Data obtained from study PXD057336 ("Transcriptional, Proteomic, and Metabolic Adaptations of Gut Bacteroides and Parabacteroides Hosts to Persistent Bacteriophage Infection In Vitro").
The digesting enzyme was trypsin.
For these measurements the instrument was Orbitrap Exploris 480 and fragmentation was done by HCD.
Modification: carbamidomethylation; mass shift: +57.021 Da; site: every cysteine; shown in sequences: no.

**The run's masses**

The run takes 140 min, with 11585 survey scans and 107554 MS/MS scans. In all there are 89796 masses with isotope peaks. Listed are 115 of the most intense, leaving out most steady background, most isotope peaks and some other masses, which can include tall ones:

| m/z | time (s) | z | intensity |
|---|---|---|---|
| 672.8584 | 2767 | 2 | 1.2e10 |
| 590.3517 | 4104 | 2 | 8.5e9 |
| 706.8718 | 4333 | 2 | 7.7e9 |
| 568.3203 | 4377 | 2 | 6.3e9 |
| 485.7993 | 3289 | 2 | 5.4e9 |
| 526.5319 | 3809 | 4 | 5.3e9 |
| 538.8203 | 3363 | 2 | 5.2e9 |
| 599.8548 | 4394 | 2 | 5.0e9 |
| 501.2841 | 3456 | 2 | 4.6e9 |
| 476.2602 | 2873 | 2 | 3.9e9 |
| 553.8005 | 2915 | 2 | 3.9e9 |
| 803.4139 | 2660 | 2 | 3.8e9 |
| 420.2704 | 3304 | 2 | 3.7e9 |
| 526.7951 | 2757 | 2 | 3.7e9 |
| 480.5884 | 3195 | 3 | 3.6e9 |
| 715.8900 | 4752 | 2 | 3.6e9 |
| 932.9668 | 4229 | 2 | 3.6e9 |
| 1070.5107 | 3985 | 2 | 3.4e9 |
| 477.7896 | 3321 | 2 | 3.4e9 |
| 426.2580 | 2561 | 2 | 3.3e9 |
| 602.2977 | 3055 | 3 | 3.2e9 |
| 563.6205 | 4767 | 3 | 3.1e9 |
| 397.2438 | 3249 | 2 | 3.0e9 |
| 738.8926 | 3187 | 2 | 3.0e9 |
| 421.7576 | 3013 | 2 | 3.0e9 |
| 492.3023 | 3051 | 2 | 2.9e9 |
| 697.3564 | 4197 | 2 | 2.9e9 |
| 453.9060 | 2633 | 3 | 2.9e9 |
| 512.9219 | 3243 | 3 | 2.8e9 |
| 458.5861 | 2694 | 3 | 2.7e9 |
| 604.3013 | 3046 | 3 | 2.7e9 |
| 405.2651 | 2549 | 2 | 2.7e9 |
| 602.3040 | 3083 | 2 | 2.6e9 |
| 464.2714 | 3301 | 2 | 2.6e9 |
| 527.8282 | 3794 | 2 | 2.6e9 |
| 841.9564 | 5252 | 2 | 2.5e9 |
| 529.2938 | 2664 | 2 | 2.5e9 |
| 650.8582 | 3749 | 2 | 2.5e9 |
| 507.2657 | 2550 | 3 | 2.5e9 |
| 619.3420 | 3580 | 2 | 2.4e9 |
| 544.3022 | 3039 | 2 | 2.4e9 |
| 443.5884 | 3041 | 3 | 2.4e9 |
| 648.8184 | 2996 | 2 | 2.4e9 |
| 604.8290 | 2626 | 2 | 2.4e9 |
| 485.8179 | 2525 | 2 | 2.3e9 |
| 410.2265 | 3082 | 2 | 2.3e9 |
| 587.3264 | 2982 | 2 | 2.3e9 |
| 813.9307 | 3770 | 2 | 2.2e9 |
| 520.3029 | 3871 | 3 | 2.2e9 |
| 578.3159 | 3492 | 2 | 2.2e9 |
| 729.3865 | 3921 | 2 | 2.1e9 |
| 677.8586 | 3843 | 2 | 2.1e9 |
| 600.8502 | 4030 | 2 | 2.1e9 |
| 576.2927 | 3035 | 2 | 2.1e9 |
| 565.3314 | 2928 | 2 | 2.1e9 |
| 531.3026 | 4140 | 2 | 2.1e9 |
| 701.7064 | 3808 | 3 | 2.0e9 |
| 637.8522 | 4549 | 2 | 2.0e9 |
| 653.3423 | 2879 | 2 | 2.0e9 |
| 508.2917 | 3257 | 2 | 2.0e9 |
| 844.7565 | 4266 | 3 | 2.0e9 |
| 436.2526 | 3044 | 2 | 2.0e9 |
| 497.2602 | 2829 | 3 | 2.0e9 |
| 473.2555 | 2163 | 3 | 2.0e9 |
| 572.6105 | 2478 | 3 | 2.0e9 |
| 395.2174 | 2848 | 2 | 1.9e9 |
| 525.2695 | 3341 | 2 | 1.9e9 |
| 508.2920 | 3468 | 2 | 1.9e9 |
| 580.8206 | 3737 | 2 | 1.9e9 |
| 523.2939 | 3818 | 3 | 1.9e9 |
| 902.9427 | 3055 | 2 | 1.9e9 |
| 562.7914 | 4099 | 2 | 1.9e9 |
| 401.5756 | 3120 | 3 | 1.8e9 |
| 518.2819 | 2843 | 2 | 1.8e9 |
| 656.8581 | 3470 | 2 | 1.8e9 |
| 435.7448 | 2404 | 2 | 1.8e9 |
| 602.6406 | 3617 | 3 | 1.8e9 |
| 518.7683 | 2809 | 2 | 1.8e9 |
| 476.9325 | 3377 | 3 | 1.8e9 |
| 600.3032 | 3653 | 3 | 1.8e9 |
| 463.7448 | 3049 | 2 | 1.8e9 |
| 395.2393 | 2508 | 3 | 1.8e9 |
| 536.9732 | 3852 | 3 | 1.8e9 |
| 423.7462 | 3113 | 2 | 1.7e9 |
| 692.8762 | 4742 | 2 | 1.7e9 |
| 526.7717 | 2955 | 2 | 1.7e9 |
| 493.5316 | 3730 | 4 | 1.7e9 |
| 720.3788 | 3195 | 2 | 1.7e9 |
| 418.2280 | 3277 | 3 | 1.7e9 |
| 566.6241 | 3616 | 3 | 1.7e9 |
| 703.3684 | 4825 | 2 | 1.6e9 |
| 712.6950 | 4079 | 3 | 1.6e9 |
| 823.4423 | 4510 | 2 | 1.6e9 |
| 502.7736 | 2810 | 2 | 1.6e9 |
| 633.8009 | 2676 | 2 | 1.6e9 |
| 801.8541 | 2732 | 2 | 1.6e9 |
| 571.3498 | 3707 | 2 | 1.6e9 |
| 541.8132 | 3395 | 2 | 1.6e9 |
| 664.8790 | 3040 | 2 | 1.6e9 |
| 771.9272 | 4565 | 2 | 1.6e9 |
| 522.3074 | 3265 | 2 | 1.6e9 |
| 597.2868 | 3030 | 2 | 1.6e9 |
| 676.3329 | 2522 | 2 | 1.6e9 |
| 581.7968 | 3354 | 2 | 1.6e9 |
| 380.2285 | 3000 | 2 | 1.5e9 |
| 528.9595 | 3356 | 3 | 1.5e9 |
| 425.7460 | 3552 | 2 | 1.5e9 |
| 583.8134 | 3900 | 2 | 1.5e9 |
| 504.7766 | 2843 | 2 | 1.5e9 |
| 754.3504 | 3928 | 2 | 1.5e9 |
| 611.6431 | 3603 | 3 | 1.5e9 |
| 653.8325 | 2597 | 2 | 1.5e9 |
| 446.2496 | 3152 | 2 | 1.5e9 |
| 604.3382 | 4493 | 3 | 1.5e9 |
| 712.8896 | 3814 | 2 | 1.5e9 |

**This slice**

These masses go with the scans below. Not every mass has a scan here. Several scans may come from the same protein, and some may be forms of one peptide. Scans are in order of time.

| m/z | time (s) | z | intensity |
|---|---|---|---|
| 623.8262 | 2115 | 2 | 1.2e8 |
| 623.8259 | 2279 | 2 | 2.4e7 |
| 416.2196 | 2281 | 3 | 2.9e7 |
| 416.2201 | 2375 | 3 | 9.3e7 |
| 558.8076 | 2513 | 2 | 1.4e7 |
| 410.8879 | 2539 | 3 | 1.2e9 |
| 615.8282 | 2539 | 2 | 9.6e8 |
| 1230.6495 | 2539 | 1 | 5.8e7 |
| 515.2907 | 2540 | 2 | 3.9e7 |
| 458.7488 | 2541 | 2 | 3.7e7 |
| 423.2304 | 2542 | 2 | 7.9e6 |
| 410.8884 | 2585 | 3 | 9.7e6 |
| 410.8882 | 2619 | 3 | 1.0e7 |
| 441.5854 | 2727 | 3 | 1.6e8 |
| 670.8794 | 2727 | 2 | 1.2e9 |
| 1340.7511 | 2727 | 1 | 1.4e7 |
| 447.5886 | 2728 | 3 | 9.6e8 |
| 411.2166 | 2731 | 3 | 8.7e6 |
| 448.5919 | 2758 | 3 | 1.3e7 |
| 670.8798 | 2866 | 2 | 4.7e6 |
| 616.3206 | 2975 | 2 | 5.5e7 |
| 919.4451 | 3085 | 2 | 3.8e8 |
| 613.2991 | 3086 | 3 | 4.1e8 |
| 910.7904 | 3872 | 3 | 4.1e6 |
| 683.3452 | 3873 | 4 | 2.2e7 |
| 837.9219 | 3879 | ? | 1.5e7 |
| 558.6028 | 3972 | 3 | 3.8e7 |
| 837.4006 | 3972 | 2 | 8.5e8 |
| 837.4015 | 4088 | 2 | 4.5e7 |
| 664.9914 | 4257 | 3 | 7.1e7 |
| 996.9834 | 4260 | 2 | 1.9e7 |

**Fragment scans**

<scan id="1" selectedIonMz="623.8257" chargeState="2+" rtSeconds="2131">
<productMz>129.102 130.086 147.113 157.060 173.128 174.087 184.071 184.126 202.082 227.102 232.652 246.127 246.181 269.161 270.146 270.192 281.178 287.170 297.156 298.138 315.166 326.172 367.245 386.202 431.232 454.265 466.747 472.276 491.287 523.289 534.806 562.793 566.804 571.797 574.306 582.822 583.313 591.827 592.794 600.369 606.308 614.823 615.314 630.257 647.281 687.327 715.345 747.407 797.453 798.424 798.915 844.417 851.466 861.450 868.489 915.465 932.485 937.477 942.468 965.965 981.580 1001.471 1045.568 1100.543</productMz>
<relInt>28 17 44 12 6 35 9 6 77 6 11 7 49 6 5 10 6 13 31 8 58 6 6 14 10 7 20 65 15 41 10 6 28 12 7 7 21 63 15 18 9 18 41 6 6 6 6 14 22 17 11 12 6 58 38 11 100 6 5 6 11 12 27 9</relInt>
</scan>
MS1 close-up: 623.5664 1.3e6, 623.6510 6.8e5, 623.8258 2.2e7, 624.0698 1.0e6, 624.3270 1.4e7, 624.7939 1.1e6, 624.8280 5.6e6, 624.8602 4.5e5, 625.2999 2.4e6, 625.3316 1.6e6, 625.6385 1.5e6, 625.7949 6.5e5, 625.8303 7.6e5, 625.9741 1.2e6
Suggested sequence: NSLANM(ox)KPEVK
Probability correct: 0.99
Source protein: OmpA family protein (DWX27_06550, A0A3E4I2T6, Bacteroides intestinalis)
Peak labels: y1-H2O 129.102 | y1-NH3 130.086 | y1 147.113 | a2 174.087 | b2-H2O 184.071 | b2 202.082 | int. PE 227.102 | y2 246.181 | a3 287.170 | b3-H2O 297.156 | b3-NH3 298.138 | b3 315.166 | int. PEV 326.172 | b4 386.202 | y7(2+) 431.232 | y4-H2O 454.265 | y8(2+) 466.747 | y4 472.276 | y9-CH4SO(2+) 491.287 | y9(2+) 523.289 | y10-CH4SO(2+) 534.806 | y10(2+) 566.804 | precursor-CH4SO(2+) 591.827 | y5 600.369 | precursor-H2O(2+) 614.823 | precursor-NH3(2+) 615.314 | b6-NH3 630.257 | b6 647.281 | y6 747.407 | y7-CH4SO 797.453 | y7-NH3 844.417 | y7 861.450 | y8-CH4SO 868.489 | y8-NH3 915.465 | y8 932.485 | b9-CH4SO 937.477 | b9 1001.471 | y9 1045.568 | b10 1100.543

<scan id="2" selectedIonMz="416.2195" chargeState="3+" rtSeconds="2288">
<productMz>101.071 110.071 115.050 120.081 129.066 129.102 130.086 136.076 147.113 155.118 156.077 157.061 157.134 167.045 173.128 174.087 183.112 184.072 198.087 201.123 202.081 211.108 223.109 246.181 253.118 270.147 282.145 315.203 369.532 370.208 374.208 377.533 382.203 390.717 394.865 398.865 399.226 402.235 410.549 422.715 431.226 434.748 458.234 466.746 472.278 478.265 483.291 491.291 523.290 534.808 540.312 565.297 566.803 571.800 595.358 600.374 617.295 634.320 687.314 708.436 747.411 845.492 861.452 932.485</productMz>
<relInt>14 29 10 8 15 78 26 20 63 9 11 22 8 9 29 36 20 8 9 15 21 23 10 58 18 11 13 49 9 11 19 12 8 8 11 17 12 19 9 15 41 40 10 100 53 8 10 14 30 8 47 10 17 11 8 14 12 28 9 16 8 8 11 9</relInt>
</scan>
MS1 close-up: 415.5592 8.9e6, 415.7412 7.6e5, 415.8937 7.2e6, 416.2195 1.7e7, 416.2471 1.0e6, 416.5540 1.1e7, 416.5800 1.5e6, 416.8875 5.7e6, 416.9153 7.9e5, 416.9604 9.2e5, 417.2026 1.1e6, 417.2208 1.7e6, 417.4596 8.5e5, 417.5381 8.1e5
The same neutral mass as scan 1, at another charge, but 3 min later. Shared peaks include that scan's y5, y6, y7, y7(2+), y8, y8(2+), y9(2+) and y10(2+).
Suggested sequence: NSLANM(ox)KPEVK
Probability correct: 0.99
Source protein: OmpA family protein (DWX27_06550, A0A3E4I2T6, Bacteroides intestinalis)
Peak labels: y1-H2O 129.102 | y1-NH3 130.086 | y1 147.113 | int. SL-CO 173.128 | a2 174.087 | int. SL-H2O 183.112 | b2-H2O 184.072 | int. SL 201.123 | b2 202.081 | y2 246.181 | y6(2+) 374.208 | y7-CH4SO(2+) 399.226 | precursor-NH3(3+) 410.549 | y7-NH3(2+) 422.715 | y7(2+) 431.226 | y8-CH4SO(2+) 434.748 | y8-NH3(2+) 458.234 | y8(2+) 466.746 | y4 472.278 | y9-CH4SO(2+) 491.291 | y9(2+) 523.290 | y10-CH4SO(2+) 534.808 | y10(2+) 566.803 | y5 600.374 | y6 747.411 | y7 861.452 | y8 932.485
Further peaks fit a co-eluting peptide: VIRPELHPASK/3 at m/z 416.25, with y4 402.235 | b5 595.358 | b6 708.436 | b7 845.492

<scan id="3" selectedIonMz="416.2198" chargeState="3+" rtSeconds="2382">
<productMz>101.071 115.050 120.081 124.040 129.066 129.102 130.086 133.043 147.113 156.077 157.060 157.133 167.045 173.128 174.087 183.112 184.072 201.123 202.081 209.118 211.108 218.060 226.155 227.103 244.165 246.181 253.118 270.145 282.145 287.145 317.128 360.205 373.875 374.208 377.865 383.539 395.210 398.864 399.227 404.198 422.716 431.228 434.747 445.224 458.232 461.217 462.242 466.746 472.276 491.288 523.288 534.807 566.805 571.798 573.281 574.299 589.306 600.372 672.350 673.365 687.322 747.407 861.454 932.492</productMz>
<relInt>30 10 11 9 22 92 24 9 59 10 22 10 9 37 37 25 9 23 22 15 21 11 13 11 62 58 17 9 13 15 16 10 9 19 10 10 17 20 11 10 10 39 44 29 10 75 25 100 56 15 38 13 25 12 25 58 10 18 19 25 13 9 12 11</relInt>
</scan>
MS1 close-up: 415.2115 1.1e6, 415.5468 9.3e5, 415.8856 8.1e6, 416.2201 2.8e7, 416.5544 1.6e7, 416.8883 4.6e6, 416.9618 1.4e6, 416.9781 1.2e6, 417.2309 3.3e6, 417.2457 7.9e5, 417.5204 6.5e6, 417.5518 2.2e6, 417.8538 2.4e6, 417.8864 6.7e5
Same neutral mass as scan 1, in a different charge state, but 4 min later. The peaks in common include that scan's y5, y6, y7, y7(2+), y8, y8(2+), y9(2+) and y10(2+).
Suggested sequence: NSLANM(ox)KPEVK
Probability correct: 0.99
Source protein: OmpA family protein (DWX27_06550, A0A3E4I2T6, Bacteroides intestinalis)
Peak labels: y1-H2O 129.102 | y1-NH3 130.086 | y1 147.113 | a2 174.087 | b2-H2O 184.072 | b2 202.081 | y2 246.181 | y6(2+) 374.208 | y7-CH4SO(2+) 399.227 | y7-NH3(2+) 422.716 | y7(2+) 431.228 | y8-CH4SO(2+) 434.747 | y8-NH3(2+) 458.232 | int. ANM(ox)K 461.217 | y8(2+) 466.746 | y4 472.276 | y9-CH4SO(2+) 491.288 | y9(2+) 523.288 | y10-CH4SO(2+) 534.807 | y10(2+) 566.805 | y5 600.372 | y6 747.407 | y7 861.454 | y8 932.492

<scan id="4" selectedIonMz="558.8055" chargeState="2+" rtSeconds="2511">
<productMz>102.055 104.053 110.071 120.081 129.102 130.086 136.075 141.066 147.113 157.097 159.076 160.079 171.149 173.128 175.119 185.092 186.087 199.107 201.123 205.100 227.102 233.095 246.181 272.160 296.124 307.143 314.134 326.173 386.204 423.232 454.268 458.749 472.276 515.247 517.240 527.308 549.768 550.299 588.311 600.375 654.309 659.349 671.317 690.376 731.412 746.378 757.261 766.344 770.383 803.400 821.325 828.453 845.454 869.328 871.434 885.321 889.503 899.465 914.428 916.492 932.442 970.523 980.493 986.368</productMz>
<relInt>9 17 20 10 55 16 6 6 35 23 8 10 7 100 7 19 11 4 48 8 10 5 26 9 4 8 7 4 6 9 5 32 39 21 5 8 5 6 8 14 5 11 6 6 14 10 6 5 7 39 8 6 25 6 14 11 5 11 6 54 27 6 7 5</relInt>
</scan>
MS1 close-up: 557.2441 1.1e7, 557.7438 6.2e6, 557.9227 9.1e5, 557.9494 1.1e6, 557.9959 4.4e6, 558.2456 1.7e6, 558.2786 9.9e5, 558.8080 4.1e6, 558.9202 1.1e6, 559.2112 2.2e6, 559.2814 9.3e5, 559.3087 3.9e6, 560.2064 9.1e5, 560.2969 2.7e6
Relative to scan 2, this peptide measures about 130.04 Da lighter. Shared peaks include that scan's y1, y2, y4 and y5. Shifted by that mass: scan 2's y7 to 731.412 (y6 here).
Suggested sequence: SLANMKPEVK
Probability correct: 0.99
Source protein: OmpA family protein (DWX27_06550, A0A3E4I2T6, Bacteroides intestinalis)
Peak labels: E immonium 102.055 | M immonium 104.053 | y1-H2O 129.102 | y1-NH3 130.086 | y1 147.113 | a2 173.128 | int. AN 186.087 | int. PE-CO 199.107 | b2 201.123 | int. PE 227.102 | y2 246.181 | b3 272.160 | int. PEV 326.173 | b4 386.204 | y7(2+) 423.232 | y4-H2O 454.268 | y8(2+) 458.749 | y4 472.276 | b5 517.240 | precursor-NH3(2+) 550.299 | y5 600.375 | y6 731.412 | y7 845.454 | b8 871.434 | y8-NH3 899.465 | y8 916.492

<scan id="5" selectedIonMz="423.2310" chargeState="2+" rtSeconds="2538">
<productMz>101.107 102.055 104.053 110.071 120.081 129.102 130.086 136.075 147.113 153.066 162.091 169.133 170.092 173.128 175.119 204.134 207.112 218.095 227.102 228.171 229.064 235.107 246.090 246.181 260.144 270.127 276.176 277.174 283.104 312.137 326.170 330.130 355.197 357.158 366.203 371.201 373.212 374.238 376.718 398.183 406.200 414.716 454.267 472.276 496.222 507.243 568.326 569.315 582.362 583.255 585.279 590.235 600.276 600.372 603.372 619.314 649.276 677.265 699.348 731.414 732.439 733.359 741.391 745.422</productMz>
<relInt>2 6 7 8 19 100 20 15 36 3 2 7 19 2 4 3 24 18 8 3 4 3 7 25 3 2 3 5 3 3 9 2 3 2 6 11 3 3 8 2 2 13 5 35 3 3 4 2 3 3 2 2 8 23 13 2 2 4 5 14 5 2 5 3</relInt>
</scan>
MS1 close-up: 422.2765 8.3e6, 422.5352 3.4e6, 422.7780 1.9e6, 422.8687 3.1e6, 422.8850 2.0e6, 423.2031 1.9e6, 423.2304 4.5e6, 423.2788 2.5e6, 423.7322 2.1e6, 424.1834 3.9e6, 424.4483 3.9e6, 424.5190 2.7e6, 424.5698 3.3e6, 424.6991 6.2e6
Compared with scan 4, this peptide measures about 271.15 Da lighter. Shared peaks include that scan's y1, y2, y4, y5 and y6. Shifted by that mass: that scan's b5 to 246.090 (b2 here), b8 to 600.276 (b5 here).
Suggested sequence: NMKPEVK
Probability correct: 0.99
Source protein: OmpA family protein (DWX27_06550, A0A3E4I2T6, Bacteroides intestinalis)
Peak labels: K immonium 101.107 | E immonium 102.055 | M immonium 104.053 | y1-H2O 129.102 | y1-NH3 130.086 | y1 147.113 | a2 218.095 | int. PE 227.102 | y2-H2O 228.171 | b2-NH3 229.064 | b2 246.090 | y2 246.181 | int. MK 260.144 | int. PEV 326.170 | int. KPE 355.197 | b3-NH3 357.158 | precursor-NH3(2+) 414.716 | y4-H2O 454.267 | y4 472.276 | y5-H2O 582.362 | b5-NH3 583.255 | b5 600.276 | y5 600.372 | b6 699.348 | y6 731.414

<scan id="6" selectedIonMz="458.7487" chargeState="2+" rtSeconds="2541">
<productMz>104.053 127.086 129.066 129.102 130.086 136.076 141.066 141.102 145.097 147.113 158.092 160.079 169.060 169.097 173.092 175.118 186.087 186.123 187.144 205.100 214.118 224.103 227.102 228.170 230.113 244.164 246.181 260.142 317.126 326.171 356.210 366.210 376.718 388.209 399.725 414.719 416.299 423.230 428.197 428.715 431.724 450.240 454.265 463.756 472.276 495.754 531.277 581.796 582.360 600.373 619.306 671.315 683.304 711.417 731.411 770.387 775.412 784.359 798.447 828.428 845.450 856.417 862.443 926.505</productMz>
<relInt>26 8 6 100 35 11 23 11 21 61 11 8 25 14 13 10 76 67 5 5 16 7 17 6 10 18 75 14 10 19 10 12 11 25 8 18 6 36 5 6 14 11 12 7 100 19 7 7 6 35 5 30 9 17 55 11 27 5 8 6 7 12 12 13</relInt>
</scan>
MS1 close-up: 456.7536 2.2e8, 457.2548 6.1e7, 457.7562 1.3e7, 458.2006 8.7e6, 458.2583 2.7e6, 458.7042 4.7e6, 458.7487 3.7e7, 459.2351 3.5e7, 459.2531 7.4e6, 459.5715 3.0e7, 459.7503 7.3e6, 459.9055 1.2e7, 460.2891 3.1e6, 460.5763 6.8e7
Relative to scan 5, this peptide measures about 71.04 Da heavier. The two peak together, so the shorter may have broken off the longer in the ion source. Recurring here: that scan's y1, y2, y4, y5 and y6. Moved by the same mass: scan 5's b2 to 317.126 (b3 here), b5 to 671.315 (b6 here), b6 to 770.387 (b7 here).
Suggested sequence: ANMKPEVK
Probability correct: 0.99
Source protein: OmpA family protein (DWX27_06550, A0A3E4I2T6, Bacteroides intestinalis)
Peak labels: M immonium 104.053 | y1-H2O 129.102 | y1-NH3 130.086 | y1 147.113 | a2 158.092 | b2-NH3 169.060 | b2 186.087 | int. PE 227.102 | y2-H2O 228.170 | y2 246.181 | int. MK 260.142 | b3 317.126 | int. PEV 326.171 | y6(2+) 366.210 | y7-NH3(2+) 414.719 | y7(2+) 423.230 | b4-NH3 428.197 | precursor-NH3(2+) 450.240 | y4-H2O 454.265 | y4 472.276 | y5-H2O 582.360 | y5 600.373 | b6 671.315 | y6 731.411 | b7 770.387 | y7-NH3 828.428 | y7 845.450

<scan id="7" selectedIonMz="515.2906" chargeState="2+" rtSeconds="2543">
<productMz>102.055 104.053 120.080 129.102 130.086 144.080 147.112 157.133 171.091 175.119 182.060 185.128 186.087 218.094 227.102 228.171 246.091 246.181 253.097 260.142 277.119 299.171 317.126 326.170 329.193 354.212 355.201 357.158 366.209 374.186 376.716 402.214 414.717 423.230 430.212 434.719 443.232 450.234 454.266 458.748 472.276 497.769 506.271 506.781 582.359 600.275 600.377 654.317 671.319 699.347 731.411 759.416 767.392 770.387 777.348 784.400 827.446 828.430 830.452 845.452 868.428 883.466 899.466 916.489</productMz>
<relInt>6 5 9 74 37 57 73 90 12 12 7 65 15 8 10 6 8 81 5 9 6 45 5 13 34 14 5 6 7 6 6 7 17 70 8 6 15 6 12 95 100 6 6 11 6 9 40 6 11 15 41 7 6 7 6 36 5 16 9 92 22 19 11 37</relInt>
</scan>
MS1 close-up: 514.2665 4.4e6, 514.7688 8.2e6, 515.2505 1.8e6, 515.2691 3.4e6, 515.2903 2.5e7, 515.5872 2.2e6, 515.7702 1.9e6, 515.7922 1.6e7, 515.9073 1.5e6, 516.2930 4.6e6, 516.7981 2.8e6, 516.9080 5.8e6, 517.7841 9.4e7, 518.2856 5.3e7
Against scan 4, this peptide measures about 87.03 Da lighter. The peaks in common include scan 4's y1, y2, y4, y6, y7, y7(2+), y8 and y8(2+). Moved by the same mass: scan 4's b3 to 185.128 (b2 here), b4 to 299.171 (b3 here), b5 to 430.212 (b4 here), b8 to 784.400 (b7 here).
Suggested sequence: LANMKPEVK
Probability correct: 0.99
Source protein: OmpA family protein (DWX27_06550, A0A3E4I2T6, Bacteroides intestinalis)
Peak labels: E immonium 102.055 | M immonium 104.053 | y1-H2O 129.102 | y1-NH3 130.086 | y1 147.112 | a2 157.133 | b2 185.128 | int. AN 186.087 | int. NM-CO 218.094 | int. PE 227.102 | y2-H2O 228.171 | int. NM 246.091 | y2 246.181 | int. MK 260.142 | b3 299.171 | int. ANM 317.126 | int. PEV 326.170 | y6(2+) 366.209 | int. NMK 374.186 | a4 402.214 | y7-NH3(2+) 414.717 | y7(2+) 423.230 | b4 430.212 | y8-NH3(2+) 450.234 | y4-H2O 454.266 | y8(2+) 458.748 | y4 472.276 | precursor-NH3(2+) 506.781 | y5-H2O 582.359 | y6 731.411 | b7 784.400 | y7-H2O 827.446 | y7-NH3 828.430 | y7 845.452 | b8 883.466 | y8-NH3 899.466 | y8 916.489

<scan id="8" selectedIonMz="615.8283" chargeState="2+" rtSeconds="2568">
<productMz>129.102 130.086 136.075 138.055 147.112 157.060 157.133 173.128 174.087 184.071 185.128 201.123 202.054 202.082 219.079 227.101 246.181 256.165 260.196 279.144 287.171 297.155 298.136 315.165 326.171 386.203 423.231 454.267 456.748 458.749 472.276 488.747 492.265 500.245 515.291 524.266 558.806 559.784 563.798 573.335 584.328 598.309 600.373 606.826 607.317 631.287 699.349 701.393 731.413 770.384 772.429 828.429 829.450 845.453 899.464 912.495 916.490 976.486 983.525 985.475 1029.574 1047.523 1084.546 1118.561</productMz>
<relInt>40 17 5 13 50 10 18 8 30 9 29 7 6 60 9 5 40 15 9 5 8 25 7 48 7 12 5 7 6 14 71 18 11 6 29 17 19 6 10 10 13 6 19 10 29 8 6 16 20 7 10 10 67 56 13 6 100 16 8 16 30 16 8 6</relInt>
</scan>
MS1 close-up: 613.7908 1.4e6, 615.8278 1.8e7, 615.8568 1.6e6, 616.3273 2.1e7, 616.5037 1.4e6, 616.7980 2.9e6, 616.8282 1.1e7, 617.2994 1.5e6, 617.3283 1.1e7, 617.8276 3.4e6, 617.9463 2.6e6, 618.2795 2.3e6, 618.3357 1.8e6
Compared with scan 2, this peptide measures about 15.99 Da lighter. Recurring here: scan 2's b2, y1, y2, y4 and y5. Moved by the same mass, divided by the ion's charge: that scan's y6 to 731.413, y7 to 845.453, y7(2+) to 423.231, y8 to 916.490, y8(2+) to 458.749.
Suggested sequence: NSLANMKPEVK
Probability correct: 0.99
Source protein: OmpA family protein (DWX27_06550, A0A3E4I2T6, Bacteroides intestinalis)
Peak labels: y1-H2O 129.102 | y1-NH3 130.086 | y1 147.112 | int. SL-CO 173.128 | a2 174.087 | b2-H2O 184.071 | int. SL 201.123 | b2 202.082 | int. PE 227.101 | y2 246.181 | a3 287.171 | b3-H2O 297.155 | b3-NH3 298.136 | b3 315.165 | int. PEV 326.171 | b4 386.203 | y7(2+) 423.231 | y4-H2O 454.267 | y8(2+) 458.749 | y4 472.276 | b5 500.245 | y9(2+) 515.291 | y10(2+) 558.806 | y5 600.373 | precursor-H2O(2+) 606.826 | precursor-NH3(2+) 607.317 | b6 631.287 | y6 731.413 | y7-NH3 828.429 | y7 845.453 | y8-NH3 899.464 | y8 916.490 | b9 985.475 | y9 1029.574 | b10 1084.546
Further peaks fit a co-eluting peptide: LAAM(ox)GAQNAQLK/2 at m/z 616.33, with b2 185.128 | b3 256.165 | y2 260.196 | y5 573.335 | y6 701.393 | y7 772.429 | y8 829.450 | y9 976.486 | y10 1047.523 | y11 1118.561

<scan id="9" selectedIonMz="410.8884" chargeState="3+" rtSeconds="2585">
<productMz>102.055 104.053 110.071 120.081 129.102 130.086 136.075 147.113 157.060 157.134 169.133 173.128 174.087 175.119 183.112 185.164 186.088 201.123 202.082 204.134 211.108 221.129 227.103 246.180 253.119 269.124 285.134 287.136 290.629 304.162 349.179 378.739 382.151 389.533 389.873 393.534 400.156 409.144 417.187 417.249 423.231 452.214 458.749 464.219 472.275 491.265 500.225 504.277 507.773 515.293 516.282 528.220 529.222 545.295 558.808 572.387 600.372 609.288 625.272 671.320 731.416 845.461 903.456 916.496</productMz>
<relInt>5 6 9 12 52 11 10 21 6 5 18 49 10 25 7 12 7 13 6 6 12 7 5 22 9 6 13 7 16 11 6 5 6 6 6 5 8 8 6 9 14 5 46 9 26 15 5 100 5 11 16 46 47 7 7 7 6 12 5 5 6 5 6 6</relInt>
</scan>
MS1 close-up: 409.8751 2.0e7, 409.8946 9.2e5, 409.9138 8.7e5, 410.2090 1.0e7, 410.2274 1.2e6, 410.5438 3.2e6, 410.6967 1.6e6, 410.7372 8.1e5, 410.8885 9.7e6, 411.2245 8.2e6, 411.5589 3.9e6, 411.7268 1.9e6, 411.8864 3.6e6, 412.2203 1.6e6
The same neutral mass as scan 8, in a different charge state and at about the same time. Recurring here: scan 8's y5, y6, y7, y7(2+), y8, y8(2+), y9(2+) and y10(2+).
Suggested sequence: NSLANMKPEVK
Probability correct: 0.99
Source protein: OmpA family protein (DWX27_06550, A0A3E4I2T6, Bacteroides intestinalis)
Peak labels: E immonium 102.055 | M immonium 104.053 | y1-H2O 129.102 | y1-NH3 130.086 | y1 147.113 | a2 174.087 | b2 202.082 | y2 246.180 | y7(2+) 423.231 | y8(2+) 458.749 | y4 472.275 | y9(2+) 515.293 | y10(2+) 558.808 | y5 600.372 | y6 731.416 | y7 845.461 | y8 916.496
Further peaks fit a co-eluting peptide: FHDQPVSIER/3 at m/z 409.87, with y1 175.119 | b2 285.134 | y2 304.162 | y3 417.249 | y4 504.277 | b4 528.220 | b5 625.272

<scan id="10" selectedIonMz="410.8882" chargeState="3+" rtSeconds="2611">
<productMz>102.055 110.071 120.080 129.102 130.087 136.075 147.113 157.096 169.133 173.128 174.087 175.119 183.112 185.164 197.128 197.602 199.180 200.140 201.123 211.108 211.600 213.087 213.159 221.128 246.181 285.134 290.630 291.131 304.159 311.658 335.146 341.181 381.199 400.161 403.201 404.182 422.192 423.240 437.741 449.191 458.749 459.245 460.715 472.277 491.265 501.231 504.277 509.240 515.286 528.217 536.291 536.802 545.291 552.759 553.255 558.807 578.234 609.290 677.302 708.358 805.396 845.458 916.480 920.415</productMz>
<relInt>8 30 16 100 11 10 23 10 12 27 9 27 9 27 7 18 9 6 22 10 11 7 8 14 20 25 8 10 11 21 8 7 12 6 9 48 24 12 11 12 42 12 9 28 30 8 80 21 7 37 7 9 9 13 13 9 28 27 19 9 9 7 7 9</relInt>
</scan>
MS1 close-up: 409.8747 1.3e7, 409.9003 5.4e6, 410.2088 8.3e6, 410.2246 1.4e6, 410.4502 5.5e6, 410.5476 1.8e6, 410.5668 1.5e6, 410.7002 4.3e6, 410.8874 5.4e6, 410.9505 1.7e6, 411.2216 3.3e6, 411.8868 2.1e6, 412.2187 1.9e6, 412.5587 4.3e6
The same precursor as scan 9 and at about the same time. The peaks in common include that scan's y1, y2, y4, y7, y8(2+), y9(2+) and y10(2+).
Suggested sequence: NSLANMKPEVK
Probability correct: 0.90
Source protein: OmpA family protein (DWX27_06550, A0A3E4I2T6, Bacteroides intestinalis)
Peak labels: E immonium 102.055 | y1-H2O 129.102 | y1-NH3 130.087 | y1 147.113 | a2 174.087 | y2 246.181 | y8(2+) 458.749 | y4 472.277 | y9(2+) 515.286 | y10(2+) 558.807 | y7 845.458
Further peaks fit a co-eluting peptide: HFHISPDKVENCR/4 at m/z 410.45, with y1 175.119 | b2 285.134 | y2 335.146 | b3 422.192 | y3 449.191 | y4 578.234 | y5 677.302 | y6 805.396

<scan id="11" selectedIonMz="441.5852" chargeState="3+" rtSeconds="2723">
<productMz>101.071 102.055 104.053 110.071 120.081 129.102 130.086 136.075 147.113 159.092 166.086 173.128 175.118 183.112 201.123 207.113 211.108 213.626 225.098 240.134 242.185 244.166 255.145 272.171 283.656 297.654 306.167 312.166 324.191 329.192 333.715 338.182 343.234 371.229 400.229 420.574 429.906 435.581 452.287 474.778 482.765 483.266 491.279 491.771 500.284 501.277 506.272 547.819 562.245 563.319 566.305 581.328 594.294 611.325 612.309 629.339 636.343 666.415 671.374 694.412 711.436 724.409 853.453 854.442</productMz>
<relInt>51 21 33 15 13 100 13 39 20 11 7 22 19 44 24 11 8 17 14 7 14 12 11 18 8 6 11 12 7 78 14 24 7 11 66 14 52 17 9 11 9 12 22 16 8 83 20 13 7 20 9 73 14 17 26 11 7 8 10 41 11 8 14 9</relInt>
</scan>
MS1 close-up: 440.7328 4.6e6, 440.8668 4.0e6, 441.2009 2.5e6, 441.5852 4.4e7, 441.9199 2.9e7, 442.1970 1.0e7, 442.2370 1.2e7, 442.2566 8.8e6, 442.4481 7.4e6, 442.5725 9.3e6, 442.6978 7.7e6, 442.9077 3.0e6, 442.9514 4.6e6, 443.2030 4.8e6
Suggested sequence: EVIKE(-h2o)IQTAGPR
Probability correct: 0.85
Source protein: OmpA family protein (DWX27_06550, A0A3E4I2T6, Bacteroides intestinalis)
Peak labels: Q immonium 101.071 | a1 102.055 | y1 175.118 | a2 201.123 | b2-H2O 211.108 | int. KE(-h2o) 240.134 | int. IK 242.185 | y2-NH3 255.145 | y2 272.171 | y6-H2O(2+) 306.167 | y3-NH3 312.166 | b3-H2O 324.191 | y3 329.192 | y4 400.229 | precursor-H2O(3+) 435.581 | b4-H2O 452.287 | y9-NH3(2+) 482.765 | y5-H2O 483.266 | y9(2+) 491.279 | y5 501.277 | y10(2+) 547.819 | b5-H2O 563.319 | b11-NH3(2+) 566.305 | b5 581.328 | y6-H2O 611.325 | y6-NH3 612.309 | y6 629.339 | a6 666.415 | b6 694.412 | y7-H2O 724.409 | y8 853.453

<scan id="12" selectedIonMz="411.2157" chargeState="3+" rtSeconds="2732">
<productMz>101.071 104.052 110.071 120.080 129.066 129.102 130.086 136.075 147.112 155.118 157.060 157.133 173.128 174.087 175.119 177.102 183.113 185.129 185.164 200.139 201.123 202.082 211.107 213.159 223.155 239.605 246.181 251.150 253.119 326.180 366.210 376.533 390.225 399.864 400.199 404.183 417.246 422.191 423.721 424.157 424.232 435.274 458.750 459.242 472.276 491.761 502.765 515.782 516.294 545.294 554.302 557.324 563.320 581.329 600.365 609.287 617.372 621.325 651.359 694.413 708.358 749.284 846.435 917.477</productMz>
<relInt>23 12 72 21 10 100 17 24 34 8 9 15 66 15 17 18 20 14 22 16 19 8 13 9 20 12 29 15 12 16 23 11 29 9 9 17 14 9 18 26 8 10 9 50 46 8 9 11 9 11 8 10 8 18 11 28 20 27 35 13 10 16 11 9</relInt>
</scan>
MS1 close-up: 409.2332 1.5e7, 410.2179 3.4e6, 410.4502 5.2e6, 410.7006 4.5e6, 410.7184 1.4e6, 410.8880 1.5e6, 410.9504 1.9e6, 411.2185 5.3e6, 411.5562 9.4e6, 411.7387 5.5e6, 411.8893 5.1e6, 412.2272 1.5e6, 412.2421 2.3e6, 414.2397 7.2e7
Compared with scan 9, this peptide measures about 0.98 Da heavier. Shared peaks include that scan's b2, y1, y2, y4 and y5. Shifted by that mass, divided by the ion's charge: that scan's y7 to 846.435, y7(2+) to 423.721, y8 to 917.477, y8(2+) to 459.242, y9(2+) to 515.782.
Suggested sequence: NSLAN(deam)MKPEVK
Probability correct: 0.98
Source protein: OmpA family protein (DWX27_06550, A0A3E4I2T6, Bacteroides intestinalis)
Peak labels: M immonium 104.052 | y1-H2O 129.102 | y1-NH3 130.086 | y1 147.112 | a2 174.087 | b2 202.082 | y2 246.181 | y6(2+) 366.210 | y7(2+) 423.721 | y8(2+) 459.242 | y4 472.276 | y9(2+) 515.782 | y5 600.365 | y7 846.435 | y8 917.477

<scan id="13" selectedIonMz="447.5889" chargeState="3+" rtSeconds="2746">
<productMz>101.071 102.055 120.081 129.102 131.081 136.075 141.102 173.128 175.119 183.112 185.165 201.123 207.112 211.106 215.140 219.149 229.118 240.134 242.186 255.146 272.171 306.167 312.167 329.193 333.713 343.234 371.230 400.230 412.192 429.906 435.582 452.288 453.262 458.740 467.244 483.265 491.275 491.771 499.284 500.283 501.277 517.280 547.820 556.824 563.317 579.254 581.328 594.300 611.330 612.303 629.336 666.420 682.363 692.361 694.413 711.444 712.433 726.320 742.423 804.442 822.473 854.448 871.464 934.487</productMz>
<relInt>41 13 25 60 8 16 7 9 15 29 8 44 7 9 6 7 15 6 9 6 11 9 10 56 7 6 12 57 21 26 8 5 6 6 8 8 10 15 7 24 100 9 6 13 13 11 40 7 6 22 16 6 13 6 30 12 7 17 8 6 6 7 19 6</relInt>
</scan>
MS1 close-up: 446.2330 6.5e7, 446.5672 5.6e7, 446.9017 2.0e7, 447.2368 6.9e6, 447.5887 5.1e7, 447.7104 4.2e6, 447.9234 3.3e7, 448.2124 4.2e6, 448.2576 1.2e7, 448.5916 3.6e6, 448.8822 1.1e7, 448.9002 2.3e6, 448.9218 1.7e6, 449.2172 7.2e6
Relative to scan 11, the neutral mass is about 18.01 Da heavier. Recurring here: that scan's y1, y2, y3, y4, y5 and y6. Moved by the same mass, divided by the ion's charge: scan 11's y8 to 871.464, y9(2+) to 500.283, y10(2+) to 556.824.
Suggested sequence: EVIKEIQTAGPR
Probability correct: 0.99
Source protein: OmpA family protein (DWX27_06550, A0A3E4I2T6, Bacteroides intestinalis)
Peak labels: Q immonium 101.071 | a1 102.055 | y1 175.119 | a2 201.123 | b2-H2O 211.106 | b2 229.118 | int. IK 242.186 | y2-NH3 255.146 | y2 272.171 | y6-H2O(2+) 306.167 | y3-NH3 312.167 | y3 329.193 | int. IKE 371.230 | y4 400.230 | b4-H2O 452.288 | y5-H2O 483.265 | y9-H2O(2+) 491.275 | y9-NH3(2+) 491.771 | int. KEIQ 499.284 | y9(2+) 500.283 | y5 501.277 | y10-H2O(2+) 547.820 | y10(2+) 556.824 | b5-H2O 581.328 | y6-H2O 611.330 | y6-NH3 612.303 | y6 629.336 | b6-H2O 694.413 | y7 742.423 | b7-H2O 822.473 | y8 871.464

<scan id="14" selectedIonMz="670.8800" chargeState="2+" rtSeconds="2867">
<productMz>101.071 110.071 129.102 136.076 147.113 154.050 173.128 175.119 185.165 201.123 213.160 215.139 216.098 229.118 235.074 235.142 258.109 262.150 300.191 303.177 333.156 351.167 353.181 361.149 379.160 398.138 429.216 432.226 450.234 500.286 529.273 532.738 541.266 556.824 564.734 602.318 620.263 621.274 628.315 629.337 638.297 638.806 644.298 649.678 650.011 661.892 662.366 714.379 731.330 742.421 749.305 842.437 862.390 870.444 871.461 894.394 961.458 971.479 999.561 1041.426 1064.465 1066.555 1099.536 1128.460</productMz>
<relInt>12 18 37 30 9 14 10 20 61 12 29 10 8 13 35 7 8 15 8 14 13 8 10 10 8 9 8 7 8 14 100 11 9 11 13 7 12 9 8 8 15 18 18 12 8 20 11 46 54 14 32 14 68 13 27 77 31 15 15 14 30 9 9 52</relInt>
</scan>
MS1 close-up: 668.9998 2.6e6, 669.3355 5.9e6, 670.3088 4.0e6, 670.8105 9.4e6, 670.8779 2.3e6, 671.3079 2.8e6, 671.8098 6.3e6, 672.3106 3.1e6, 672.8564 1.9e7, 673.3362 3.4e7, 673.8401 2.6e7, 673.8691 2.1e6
Same neutral mass as scan 13, at another charge, but 2 min later. The peaks in common include that scan's b2, y1, y6, y7, y8, y9(2+) and y10(2+).
Suggested sequence: EVIKEIQTAGPR
Probability correct: 0.90
Source protein: OmpA family protein (DWX27_06550, A0A3E4I2T6, Bacteroides intestinalis)
Peak labels: Q immonium 101.071 | y1 175.119 | a2 201.123 | b2 229.118 | y9(2+) 500.286 | y10(2+) 556.824 | y6 629.337 | precursor-NH3(2+) 662.366 | y7 742.421 | y8 871.461 | y9 999.561
Further peaks fit a co-eluting peptide: VLSM(ox)YSDPEQR/2 at m/z 670.81, with b2 213.160 | b3 300.191 | y2 303.177 | y4 529.273 | y5 644.298 | y6 731.330 | y7 894.394 | y8 1041.426 | y9 1128.460

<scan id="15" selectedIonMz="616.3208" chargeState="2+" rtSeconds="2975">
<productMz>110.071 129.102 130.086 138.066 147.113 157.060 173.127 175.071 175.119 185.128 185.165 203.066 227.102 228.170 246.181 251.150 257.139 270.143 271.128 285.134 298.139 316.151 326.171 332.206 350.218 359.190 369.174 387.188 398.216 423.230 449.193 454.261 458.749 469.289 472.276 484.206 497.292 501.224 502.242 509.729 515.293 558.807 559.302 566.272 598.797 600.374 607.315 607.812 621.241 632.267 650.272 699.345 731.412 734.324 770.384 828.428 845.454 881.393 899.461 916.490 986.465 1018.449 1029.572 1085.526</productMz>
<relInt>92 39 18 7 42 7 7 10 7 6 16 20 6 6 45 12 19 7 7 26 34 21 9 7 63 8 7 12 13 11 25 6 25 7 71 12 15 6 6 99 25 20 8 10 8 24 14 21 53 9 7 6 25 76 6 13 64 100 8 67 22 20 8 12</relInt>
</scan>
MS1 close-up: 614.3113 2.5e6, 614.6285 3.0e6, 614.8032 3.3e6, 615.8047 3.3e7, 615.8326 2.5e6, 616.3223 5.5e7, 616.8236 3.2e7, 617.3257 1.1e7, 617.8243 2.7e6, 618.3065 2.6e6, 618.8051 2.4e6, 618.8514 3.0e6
The same neutral mass as scan 12, at another charge, but 4 min later. A modification may sit on another residue here, which would move the fragments between the two sites. Shared peaks include scan 12's y1, y2, y4 and y5.
Suggested sequence: N(deam)SLANMKPEVK
Probability correct: 0.99
Source protein: OmpA family protein (DWX27_06550, A0A3E4I2T6, Bacteroides intestinalis)
Peak labels: y1-H2O 129.102 | y1-NH3 130.086 | y1 147.113 | a2 175.071 | int. LA 185.128 | b2 203.066 | int. PE 227.102 | y2-H2O 228.170 | y2 246.181 | b3-H2O 298.139 | b3 316.151 | int. PEV 326.171 | a4 359.190 | b4-H2O 369.174 | b4 387.188 | y7(2+) 423.230 | y4-H2O 454.261 | y8(2+) 458.749 | y4 472.276 | b5-NH3 484.206 | b5 501.224 | y9(2+) 515.293 | y10(2+) 558.807 | y5 600.374 | precursor-H2O(2+) 607.315 | precursor-NH3(2+) 607.812 | b6 632.267 | y6 731.412 | y7-NH3 828.428 | y7 845.454 | y8-NH3 899.461 | y8 916.490 | b9 986.465 | y9 1029.572 | b10 1085.526

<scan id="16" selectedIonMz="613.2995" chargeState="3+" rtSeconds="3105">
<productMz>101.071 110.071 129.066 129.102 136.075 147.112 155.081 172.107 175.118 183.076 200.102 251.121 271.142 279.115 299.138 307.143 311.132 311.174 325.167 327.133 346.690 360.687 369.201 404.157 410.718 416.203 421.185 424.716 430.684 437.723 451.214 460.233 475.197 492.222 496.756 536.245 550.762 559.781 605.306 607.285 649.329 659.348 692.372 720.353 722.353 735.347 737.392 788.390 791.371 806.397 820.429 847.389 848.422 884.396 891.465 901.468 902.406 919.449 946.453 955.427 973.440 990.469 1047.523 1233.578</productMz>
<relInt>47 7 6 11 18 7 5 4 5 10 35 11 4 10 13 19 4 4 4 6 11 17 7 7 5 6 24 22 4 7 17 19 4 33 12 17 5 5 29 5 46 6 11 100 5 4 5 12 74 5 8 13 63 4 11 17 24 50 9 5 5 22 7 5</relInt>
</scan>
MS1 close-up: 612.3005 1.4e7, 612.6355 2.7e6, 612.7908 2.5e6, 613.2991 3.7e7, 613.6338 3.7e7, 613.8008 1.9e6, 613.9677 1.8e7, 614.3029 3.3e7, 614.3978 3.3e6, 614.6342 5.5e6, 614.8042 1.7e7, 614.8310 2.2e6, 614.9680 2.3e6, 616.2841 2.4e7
Suggested sequence: YRSELAQAQADLANCK
Probability correct: 0.99
Source protein: OmpA family protein (DWX27_06550, A0A3E4I2T6, Bacteroides intestinalis)
Peak labels: Q immonium 101.071 | y1-H2O 129.102 | Y immonium 136.075 | y1 147.112 | int. AQ-CO 172.107 | int. AQ 200.102 | int. AQA 271.142 | y2 307.143 | b5(2+) 325.167 | b6(2+) 360.687 | y3-NH3 404.157 | b7-NH3(2+) 416.203 | y3 421.185 | b7(2+) 424.716 | y8-H2O(2+) 451.214 | b8(2+) 460.233 | y4-NH3 475.197 | y4 492.222 | b4 536.245 | y10-H2O(2+) 550.762 | b10(2+) 559.781 | y5 605.306 | b5 649.329 | y7 791.371 | a7 820.429 | b7 848.422 | y8-NH3 902.406 | precursor(2+) 919.449 | y9-NH3 973.440 | y9 990.469 | b9 1047.523 | b11 1233.578

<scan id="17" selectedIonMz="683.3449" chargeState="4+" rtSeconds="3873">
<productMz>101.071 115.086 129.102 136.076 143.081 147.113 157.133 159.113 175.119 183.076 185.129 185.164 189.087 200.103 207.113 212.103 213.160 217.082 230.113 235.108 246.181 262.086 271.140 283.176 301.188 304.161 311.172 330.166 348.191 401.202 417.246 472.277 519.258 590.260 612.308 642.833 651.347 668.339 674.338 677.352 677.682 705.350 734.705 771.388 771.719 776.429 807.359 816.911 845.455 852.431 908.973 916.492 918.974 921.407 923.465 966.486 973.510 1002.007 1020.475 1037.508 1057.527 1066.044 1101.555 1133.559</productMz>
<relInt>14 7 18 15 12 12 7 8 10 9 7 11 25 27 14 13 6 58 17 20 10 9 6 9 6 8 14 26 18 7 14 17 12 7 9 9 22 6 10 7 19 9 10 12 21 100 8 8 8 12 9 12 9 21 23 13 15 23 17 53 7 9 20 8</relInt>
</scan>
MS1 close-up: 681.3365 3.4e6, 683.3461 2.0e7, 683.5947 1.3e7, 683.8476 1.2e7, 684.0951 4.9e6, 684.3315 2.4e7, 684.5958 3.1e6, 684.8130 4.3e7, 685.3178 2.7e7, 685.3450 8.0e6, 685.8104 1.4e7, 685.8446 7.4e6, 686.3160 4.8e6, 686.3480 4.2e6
Relative to scan 9, the neutral mass is about 1499.71 Da heavier. Recurring here: scan 9's y1, y2, y4, y7 and y8.
Suggested sequence: SELAQAQADLANCKNSLANMKPEVK
Probability correct: 0.99
Source protein: OmpA family protein (DWX27_06550, A0A3E4I2T6, Bacteroides intestinalis)
Peak labels: Q immonium 101.071 | y1-H2O 129.102 | y1 147.113 | a2 189.087 | b2 217.082 | y2 246.181 | int. AQA 271.140 | b3 330.166 | b4 401.202 | y4 472.277 | y18(3+) 668.339 | y20(3+) 734.705 | y14(2+) 816.911 | y7 845.455 | y15(2+) 852.431 | y16(2+) 908.973 | y8 916.492 | y17(2+) 966.486 | y18(2+) 1002.007 | y19-NH3(2+) 1057.527 | y20(2+) 1101.555

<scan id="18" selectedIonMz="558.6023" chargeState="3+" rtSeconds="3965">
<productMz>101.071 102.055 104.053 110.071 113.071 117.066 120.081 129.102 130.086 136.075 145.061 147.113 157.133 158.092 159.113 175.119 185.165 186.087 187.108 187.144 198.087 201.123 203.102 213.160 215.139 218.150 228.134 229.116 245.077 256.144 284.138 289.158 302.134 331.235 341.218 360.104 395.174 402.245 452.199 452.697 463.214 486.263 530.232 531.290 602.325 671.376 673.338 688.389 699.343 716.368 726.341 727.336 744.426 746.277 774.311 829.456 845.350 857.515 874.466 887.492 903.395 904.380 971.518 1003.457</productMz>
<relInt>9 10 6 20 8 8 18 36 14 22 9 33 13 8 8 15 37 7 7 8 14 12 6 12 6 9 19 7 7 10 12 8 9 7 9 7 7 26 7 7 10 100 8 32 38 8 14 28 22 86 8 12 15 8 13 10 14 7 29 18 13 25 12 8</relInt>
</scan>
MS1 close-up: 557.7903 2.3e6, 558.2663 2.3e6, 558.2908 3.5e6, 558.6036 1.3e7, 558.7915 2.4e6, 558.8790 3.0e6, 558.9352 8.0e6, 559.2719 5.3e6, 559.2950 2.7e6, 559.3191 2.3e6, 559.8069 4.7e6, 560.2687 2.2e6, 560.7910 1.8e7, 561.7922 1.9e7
Suggested sequence: VSDIDEDAINAEINR
Probability correct: 0.99
Source protein: OmpA family protein (DWX27_06550, A0A3E4I2T6, Bacteroides intestinalis)
Peak labels: E immonium 102.055 | y1-NH3 158.092 | a2 159.113 | y1 175.119 | b2 187.108 | b3 302.134 | int. DED 360.104 | y3 402.245 | y4 531.290 | y5 602.325 | y6-NH3 699.343 | y6 716.368 | b7 774.311 | y7 829.456 | b8 845.350

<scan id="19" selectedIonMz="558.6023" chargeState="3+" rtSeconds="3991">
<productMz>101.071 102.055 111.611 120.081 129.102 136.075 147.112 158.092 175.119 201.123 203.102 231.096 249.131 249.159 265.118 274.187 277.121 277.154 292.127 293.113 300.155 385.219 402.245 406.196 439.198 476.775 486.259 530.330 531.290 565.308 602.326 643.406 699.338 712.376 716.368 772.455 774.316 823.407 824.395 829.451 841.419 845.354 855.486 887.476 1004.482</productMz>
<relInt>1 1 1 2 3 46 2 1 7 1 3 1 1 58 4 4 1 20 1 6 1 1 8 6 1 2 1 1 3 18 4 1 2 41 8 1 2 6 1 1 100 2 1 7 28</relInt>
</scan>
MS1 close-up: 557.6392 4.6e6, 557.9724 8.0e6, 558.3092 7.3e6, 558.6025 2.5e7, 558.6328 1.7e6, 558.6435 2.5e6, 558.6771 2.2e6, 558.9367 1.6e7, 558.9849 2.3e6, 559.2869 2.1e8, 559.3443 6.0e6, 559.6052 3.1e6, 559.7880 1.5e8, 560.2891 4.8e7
The same precursor as scan 18 and at about the same time. Recurring here: scan 18's b7, b8, y1, y3, y4, y5, y6 and y7.
Suggested sequence: VSDIDEDAINAEINR
Probability correct: 0.90
Source protein: OmpA family protein (DWX27_06550, A0A3E4I2T6, Bacteroides intestinalis)
Peak labels: E immonium 102.055 | y1-NH3 158.092 | y1 175.119 | y3-NH3 385.219 | y3 402.245 | y4 531.290 | y5 602.326 | y6-NH3 699.338 | y6 716.368 | b7 774.316 | y7 829.451 | b8 845.354

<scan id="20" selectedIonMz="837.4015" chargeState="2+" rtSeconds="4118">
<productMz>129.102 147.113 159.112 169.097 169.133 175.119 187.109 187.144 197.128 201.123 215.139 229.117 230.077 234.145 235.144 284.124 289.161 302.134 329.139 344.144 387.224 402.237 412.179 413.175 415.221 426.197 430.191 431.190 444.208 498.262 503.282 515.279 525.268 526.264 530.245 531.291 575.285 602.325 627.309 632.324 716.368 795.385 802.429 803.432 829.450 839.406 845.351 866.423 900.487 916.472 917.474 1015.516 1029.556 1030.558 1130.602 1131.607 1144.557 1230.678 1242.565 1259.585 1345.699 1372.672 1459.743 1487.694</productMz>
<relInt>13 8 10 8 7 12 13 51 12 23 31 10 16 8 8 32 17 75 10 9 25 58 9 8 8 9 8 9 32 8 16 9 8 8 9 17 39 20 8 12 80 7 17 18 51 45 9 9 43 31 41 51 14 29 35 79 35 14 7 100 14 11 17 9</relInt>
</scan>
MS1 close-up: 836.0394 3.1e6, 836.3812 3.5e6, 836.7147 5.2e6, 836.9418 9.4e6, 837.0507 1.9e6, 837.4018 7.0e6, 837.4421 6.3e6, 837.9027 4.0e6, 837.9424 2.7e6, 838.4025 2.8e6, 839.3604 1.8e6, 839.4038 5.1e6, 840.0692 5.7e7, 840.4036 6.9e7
Same neutral mass as scan 18, in a different charge state, but 3 min later. Recurring here: that scan's b2, b3, b8, y1, y4, y5, y6 and y7.
Suggested sequence: VSDIDEDAINAEINR
Probability correct: 0.99
Source protein: OmpA family protein (DWX27_06550, A0A3E4I2T6, Bacteroides intestinalis)
Peak labels: a2 159.112 | b2-H2O 169.097 | y1 175.119 | b2 187.109 | int. DI-CO 201.123 | int. DI 229.117 | b3-H2O 284.124 | y2 289.161 | b3 302.134 | int. DID 344.144 | a4 387.224 | b4 415.221 | b5 530.245 | y4 531.291 | y5 602.325 | y6 716.368 | y7 829.450 | b8 845.351 | y8 900.487 | y9 1015.516 | y10 1144.557 | y11-NH3 1242.565 | y11 1259.585 | y12 1372.672 | y13 1487.694

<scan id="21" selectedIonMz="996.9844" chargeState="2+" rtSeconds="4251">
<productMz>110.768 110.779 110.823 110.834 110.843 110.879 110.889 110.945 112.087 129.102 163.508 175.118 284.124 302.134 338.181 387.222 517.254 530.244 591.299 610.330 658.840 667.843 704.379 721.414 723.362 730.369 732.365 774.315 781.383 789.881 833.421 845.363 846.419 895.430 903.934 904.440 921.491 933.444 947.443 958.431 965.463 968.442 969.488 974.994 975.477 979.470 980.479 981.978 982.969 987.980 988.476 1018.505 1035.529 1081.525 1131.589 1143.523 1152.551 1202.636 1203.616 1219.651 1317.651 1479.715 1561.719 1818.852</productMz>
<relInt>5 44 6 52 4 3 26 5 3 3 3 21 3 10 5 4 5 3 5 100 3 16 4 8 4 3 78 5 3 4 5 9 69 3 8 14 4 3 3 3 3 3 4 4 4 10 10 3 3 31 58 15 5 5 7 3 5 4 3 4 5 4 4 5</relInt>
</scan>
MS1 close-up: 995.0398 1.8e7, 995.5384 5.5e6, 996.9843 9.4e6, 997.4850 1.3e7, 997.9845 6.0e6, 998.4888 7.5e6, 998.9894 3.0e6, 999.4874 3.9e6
Relative to scan 20, the neutral mass is about 319.17 Da heavier. Recurring here: that scan's b3, b5 and y1. Moved by the same mass: scan 20's y5 to 921.491 (y7 here), y6 to 1035.529 (y8 here), y8 to 1219.651 (y10 here).
Suggested sequence: VSDIDEDAINAEINRYR
Probability correct: 0.99
Source protein: OmpA family protein (DWX27_06550, A0A3E4I2T6, Bacteroides intestinalis)
Peak labels: R-NH3 immonium 112.087 | y1 175.118 | b3-H2O 284.124 | b3 302.134 | y2 338.181 | b5 530.244 | y4-NH3 591.299 | y10(2+) 610.330 | y11-H2O(2+) 658.840 | y11(2+) 667.843 | y5-NH3 704.379 | y5 721.414 | y12-H2O(2+) 723.362 | y12(2+) 732.365 | b7 774.315 | y13(2+) 789.881 | y6-NH3 833.421 | y14(2+) 846.419 | y15-NH3(2+) 895.430 | y15(2+) 903.934 | y15(2+) isotope 904.440 | y7 921.491 | y16(2+) 947.443 | b9 958.431 | precursor-H2O(2+) 987.980 | precursor-NH3(2+) 988.476 | y8-NH3 1018.505 | y8 1035.529 | y9-NH3 1131.589 | b11 1143.523 | y10-NH3 1202.636 | y10 1219.651 | y11-NH3 1317.651 | y13-NH3 1561.719 | b16 1818.852

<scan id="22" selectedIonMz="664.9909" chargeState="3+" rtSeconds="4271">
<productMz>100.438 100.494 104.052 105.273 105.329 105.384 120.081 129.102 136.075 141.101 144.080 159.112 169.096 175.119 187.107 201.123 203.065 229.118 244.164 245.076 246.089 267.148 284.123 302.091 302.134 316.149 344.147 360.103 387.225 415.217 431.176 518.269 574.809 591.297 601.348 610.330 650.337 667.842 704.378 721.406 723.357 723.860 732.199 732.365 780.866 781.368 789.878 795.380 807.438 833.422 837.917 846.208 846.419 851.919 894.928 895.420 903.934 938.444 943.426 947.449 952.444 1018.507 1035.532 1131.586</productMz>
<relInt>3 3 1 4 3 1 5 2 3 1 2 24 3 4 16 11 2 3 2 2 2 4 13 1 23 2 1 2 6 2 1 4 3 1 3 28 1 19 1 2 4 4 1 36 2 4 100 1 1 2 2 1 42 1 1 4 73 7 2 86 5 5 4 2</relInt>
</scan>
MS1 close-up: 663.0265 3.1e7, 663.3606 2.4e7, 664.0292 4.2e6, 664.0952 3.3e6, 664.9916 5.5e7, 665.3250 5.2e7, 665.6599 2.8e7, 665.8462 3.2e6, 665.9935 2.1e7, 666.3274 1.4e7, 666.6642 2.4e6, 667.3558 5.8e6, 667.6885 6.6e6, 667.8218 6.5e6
Same neutral mass as scan 21, in a different charge state and at about the same time. Recurring here: scan 21's y8, y10(2+), y11(2+), y12(2+), y13(2+), y14(2+), y15(2+) and y16(2+).
Suggested sequence: VSDIDEDAINAEINRYR
Probability correct: 0.99
Source protein: OmpA family protein (DWX27_06550, A0A3E4I2T6, Bacteroides intestinalis)
Peak labels: Y immonium 136.075 | a2 159.112 | b2-H2O 169.096 | y1 175.119 | b2 187.107 | int. DI-CO 201.123 | int. SD 203.065 | int. DI 229.118 | int. DE 245.076 | b3-H2O 284.123 | b3 302.134 | int. SDI 316.149 | int. DID 344.147 | int. DED 360.103 | a4 387.225 | b4 415.217 | int. SDID 431.176 | y8(2+) 518.269 | y9(2+) 574.809 | y4-NH3 591.297 | y10(2+) 610.330 | y11(2+) 667.842 | y5-NH3 704.378 | y5 721.406 | y12-H2O(2+) 723.357 | y12-H2O(2+) isotope 723.860 | y12(2+) 732.365 | y13-H2O(2+) 780.866 | y13-NH3(2+) 781.368 | y13(2+) 789.878 | y6-NH3 833.422 | y14(2+) 846.419 | y15-H2O(2+) 894.928 | y15-NH3(2+) 895.420 | y15(2+) 903.934 | y16-H2O(2+) 938.444 | y16(2+) 947.449 | y8-NH3 1018.507 | y8 1035.532 | y9-NH3 1131.586

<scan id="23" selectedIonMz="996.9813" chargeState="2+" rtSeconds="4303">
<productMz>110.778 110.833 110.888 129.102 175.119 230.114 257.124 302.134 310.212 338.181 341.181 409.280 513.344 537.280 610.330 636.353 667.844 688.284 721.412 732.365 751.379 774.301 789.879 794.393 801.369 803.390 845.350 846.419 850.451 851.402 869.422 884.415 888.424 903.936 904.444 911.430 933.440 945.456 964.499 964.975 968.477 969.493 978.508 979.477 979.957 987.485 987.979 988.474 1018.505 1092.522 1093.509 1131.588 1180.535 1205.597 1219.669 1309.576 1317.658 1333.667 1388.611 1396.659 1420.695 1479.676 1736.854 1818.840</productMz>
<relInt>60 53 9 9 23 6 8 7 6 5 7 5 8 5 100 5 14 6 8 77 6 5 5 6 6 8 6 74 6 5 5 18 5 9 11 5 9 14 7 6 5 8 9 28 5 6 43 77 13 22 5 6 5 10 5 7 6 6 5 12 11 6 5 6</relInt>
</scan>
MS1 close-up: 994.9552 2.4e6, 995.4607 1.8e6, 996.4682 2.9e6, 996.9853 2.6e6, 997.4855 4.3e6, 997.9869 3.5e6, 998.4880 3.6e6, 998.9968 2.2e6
Same neutral mass as scan 22, at another charge. Recurring here: that scan's y1, y5, y10(2+), y11(2+), y12(2+), y13(2+), y14(2+) and y15(2+).
Suggested sequence: VSDIDEDAINAEINRYR
Probability correct: 0.99
Source protein: OmpA family protein (DWX27_06550, A0A3E4I2T6, Bacteroides intestinalis)
Peak labels: y1 175.119 | b3 302.134 | y2 338.181 | y10(2+) 610.330 | y11(2+) 667.844 | y5 721.412 | y12(2+) 732.365 | y13(2+) 789.879 | b8 845.350 | y14(2+) 846.419 | y6 850.451 | y15(2+) 903.936 | y15(2+) isotope 904.444 | precursor-H2O(2+) 987.979 | precursor-NH3(2+) 988.474 | y8-NH3 1018.505 | y9-NH3 1131.588 | y11-NH3 1317.658 | b16 1818.840

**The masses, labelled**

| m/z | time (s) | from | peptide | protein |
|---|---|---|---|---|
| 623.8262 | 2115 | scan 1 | NSLANM(ox)KPEVK | OmpA family protein (A0A3E4I2T6) |
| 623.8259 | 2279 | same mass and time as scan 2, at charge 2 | NSLANM(ox)KPEVK | OmpA family protein (A0A3E4I2T6) |
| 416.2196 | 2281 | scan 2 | NSLANM(ox)KPEVK | OmpA family protein (A0A3E4I2T6) |
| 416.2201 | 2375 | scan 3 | NSLANM(ox)KPEVK | OmpA family protein (A0A3E4I2T6) |
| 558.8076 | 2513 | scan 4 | SLANMKPEVK | OmpA family protein (A0A3E4I2T6) |
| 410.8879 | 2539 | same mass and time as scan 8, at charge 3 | NSLANMKPEVK | OmpA family protein (A0A3E4I2T6) |
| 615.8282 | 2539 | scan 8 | NSLANMKPEVK | OmpA family protein (A0A3E4I2T6) |
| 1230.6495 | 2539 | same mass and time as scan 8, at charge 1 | NSLANMKPEVK | OmpA family protein (A0A3E4I2T6) |
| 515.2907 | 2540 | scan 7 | LANMKPEVK | OmpA family protein (A0A3E4I2T6) |
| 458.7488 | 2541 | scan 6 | ANMKPEVK | OmpA family protein (A0A3E4I2T6) |
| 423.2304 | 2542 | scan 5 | NMKPEVK | OmpA family protein (A0A3E4I2T6) |
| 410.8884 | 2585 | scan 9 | NSLANMKPEVK | OmpA family protein (A0A3E4I2T6) |
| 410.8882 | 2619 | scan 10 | NSLANMKPEVK | OmpA family protein (A0A3E4I2T6) |
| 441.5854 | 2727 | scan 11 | EVIKE(-h2o)IQTAGPR | OmpA family protein (A0A3E4I2T6) |
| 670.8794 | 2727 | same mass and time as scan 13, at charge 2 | EVIKEIQTAGPR | OmpA family protein (A0A3E4I2T6) |
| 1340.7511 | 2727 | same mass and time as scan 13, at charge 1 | EVIKEIQTAGPR | OmpA family protein (A0A3E4I2T6) |
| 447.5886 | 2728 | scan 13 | EVIKEIQTAGPR | OmpA family protein (A0A3E4I2T6) |
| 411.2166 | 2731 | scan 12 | NSLAN(deam)MKPEVK | OmpA family protein (A0A3E4I2T6) |
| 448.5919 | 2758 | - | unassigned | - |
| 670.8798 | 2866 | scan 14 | EVIKEIQTAGPR | OmpA family protein (A0A3E4I2T6) |
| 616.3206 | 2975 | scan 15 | N(deam)SLANMKPEVK | OmpA family protein (A0A3E4I2T6) |
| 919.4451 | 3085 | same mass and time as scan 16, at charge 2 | YRSELAQAQADLANCK | OmpA family protein (A0A3E4I2T6) |
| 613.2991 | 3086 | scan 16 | YRSELAQAQADLANCK | OmpA family protein (A0A3E4I2T6) |
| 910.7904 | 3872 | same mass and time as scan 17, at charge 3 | SELAQAQADLANCKNSLANMKPEVK | OmpA family protein (A0A3E4I2T6) |
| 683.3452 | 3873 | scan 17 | SELAQAQADLANCKNSLANMKPEVK | OmpA family protein (A0A3E4I2T6) |
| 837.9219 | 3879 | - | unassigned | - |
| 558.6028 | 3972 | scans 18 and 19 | VSDIDEDAINAEINR | OmpA family protein (A0A3E4I2T6) |
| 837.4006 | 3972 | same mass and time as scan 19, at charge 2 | VSDIDEDAINAEINR | OmpA family protein (A0A3E4I2T6) |
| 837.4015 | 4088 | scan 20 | VSDIDEDAINAEINR | OmpA family protein (A0A3E4I2T6) |
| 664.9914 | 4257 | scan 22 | VSDIDEDAINAEINRYR | OmpA family protein (A0A3E4I2T6) |
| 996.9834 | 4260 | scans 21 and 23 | VSDIDEDAINAEINRYR | OmpA family protein (A0A3E4I2T6) |

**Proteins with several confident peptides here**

- Scans 1, 2, 3, 4, 5, 6, 7, 8, 9, 10, 11, 12, 13, 14, 15, 16, 17, 18, 19, 20, 21, 22 and 23: 10 peptides of OmpA family protein (DWX27_06550, A0A3E4I2T6, Bacteroides intestinalis). These scans cover residues 233-286 of its 385 residues.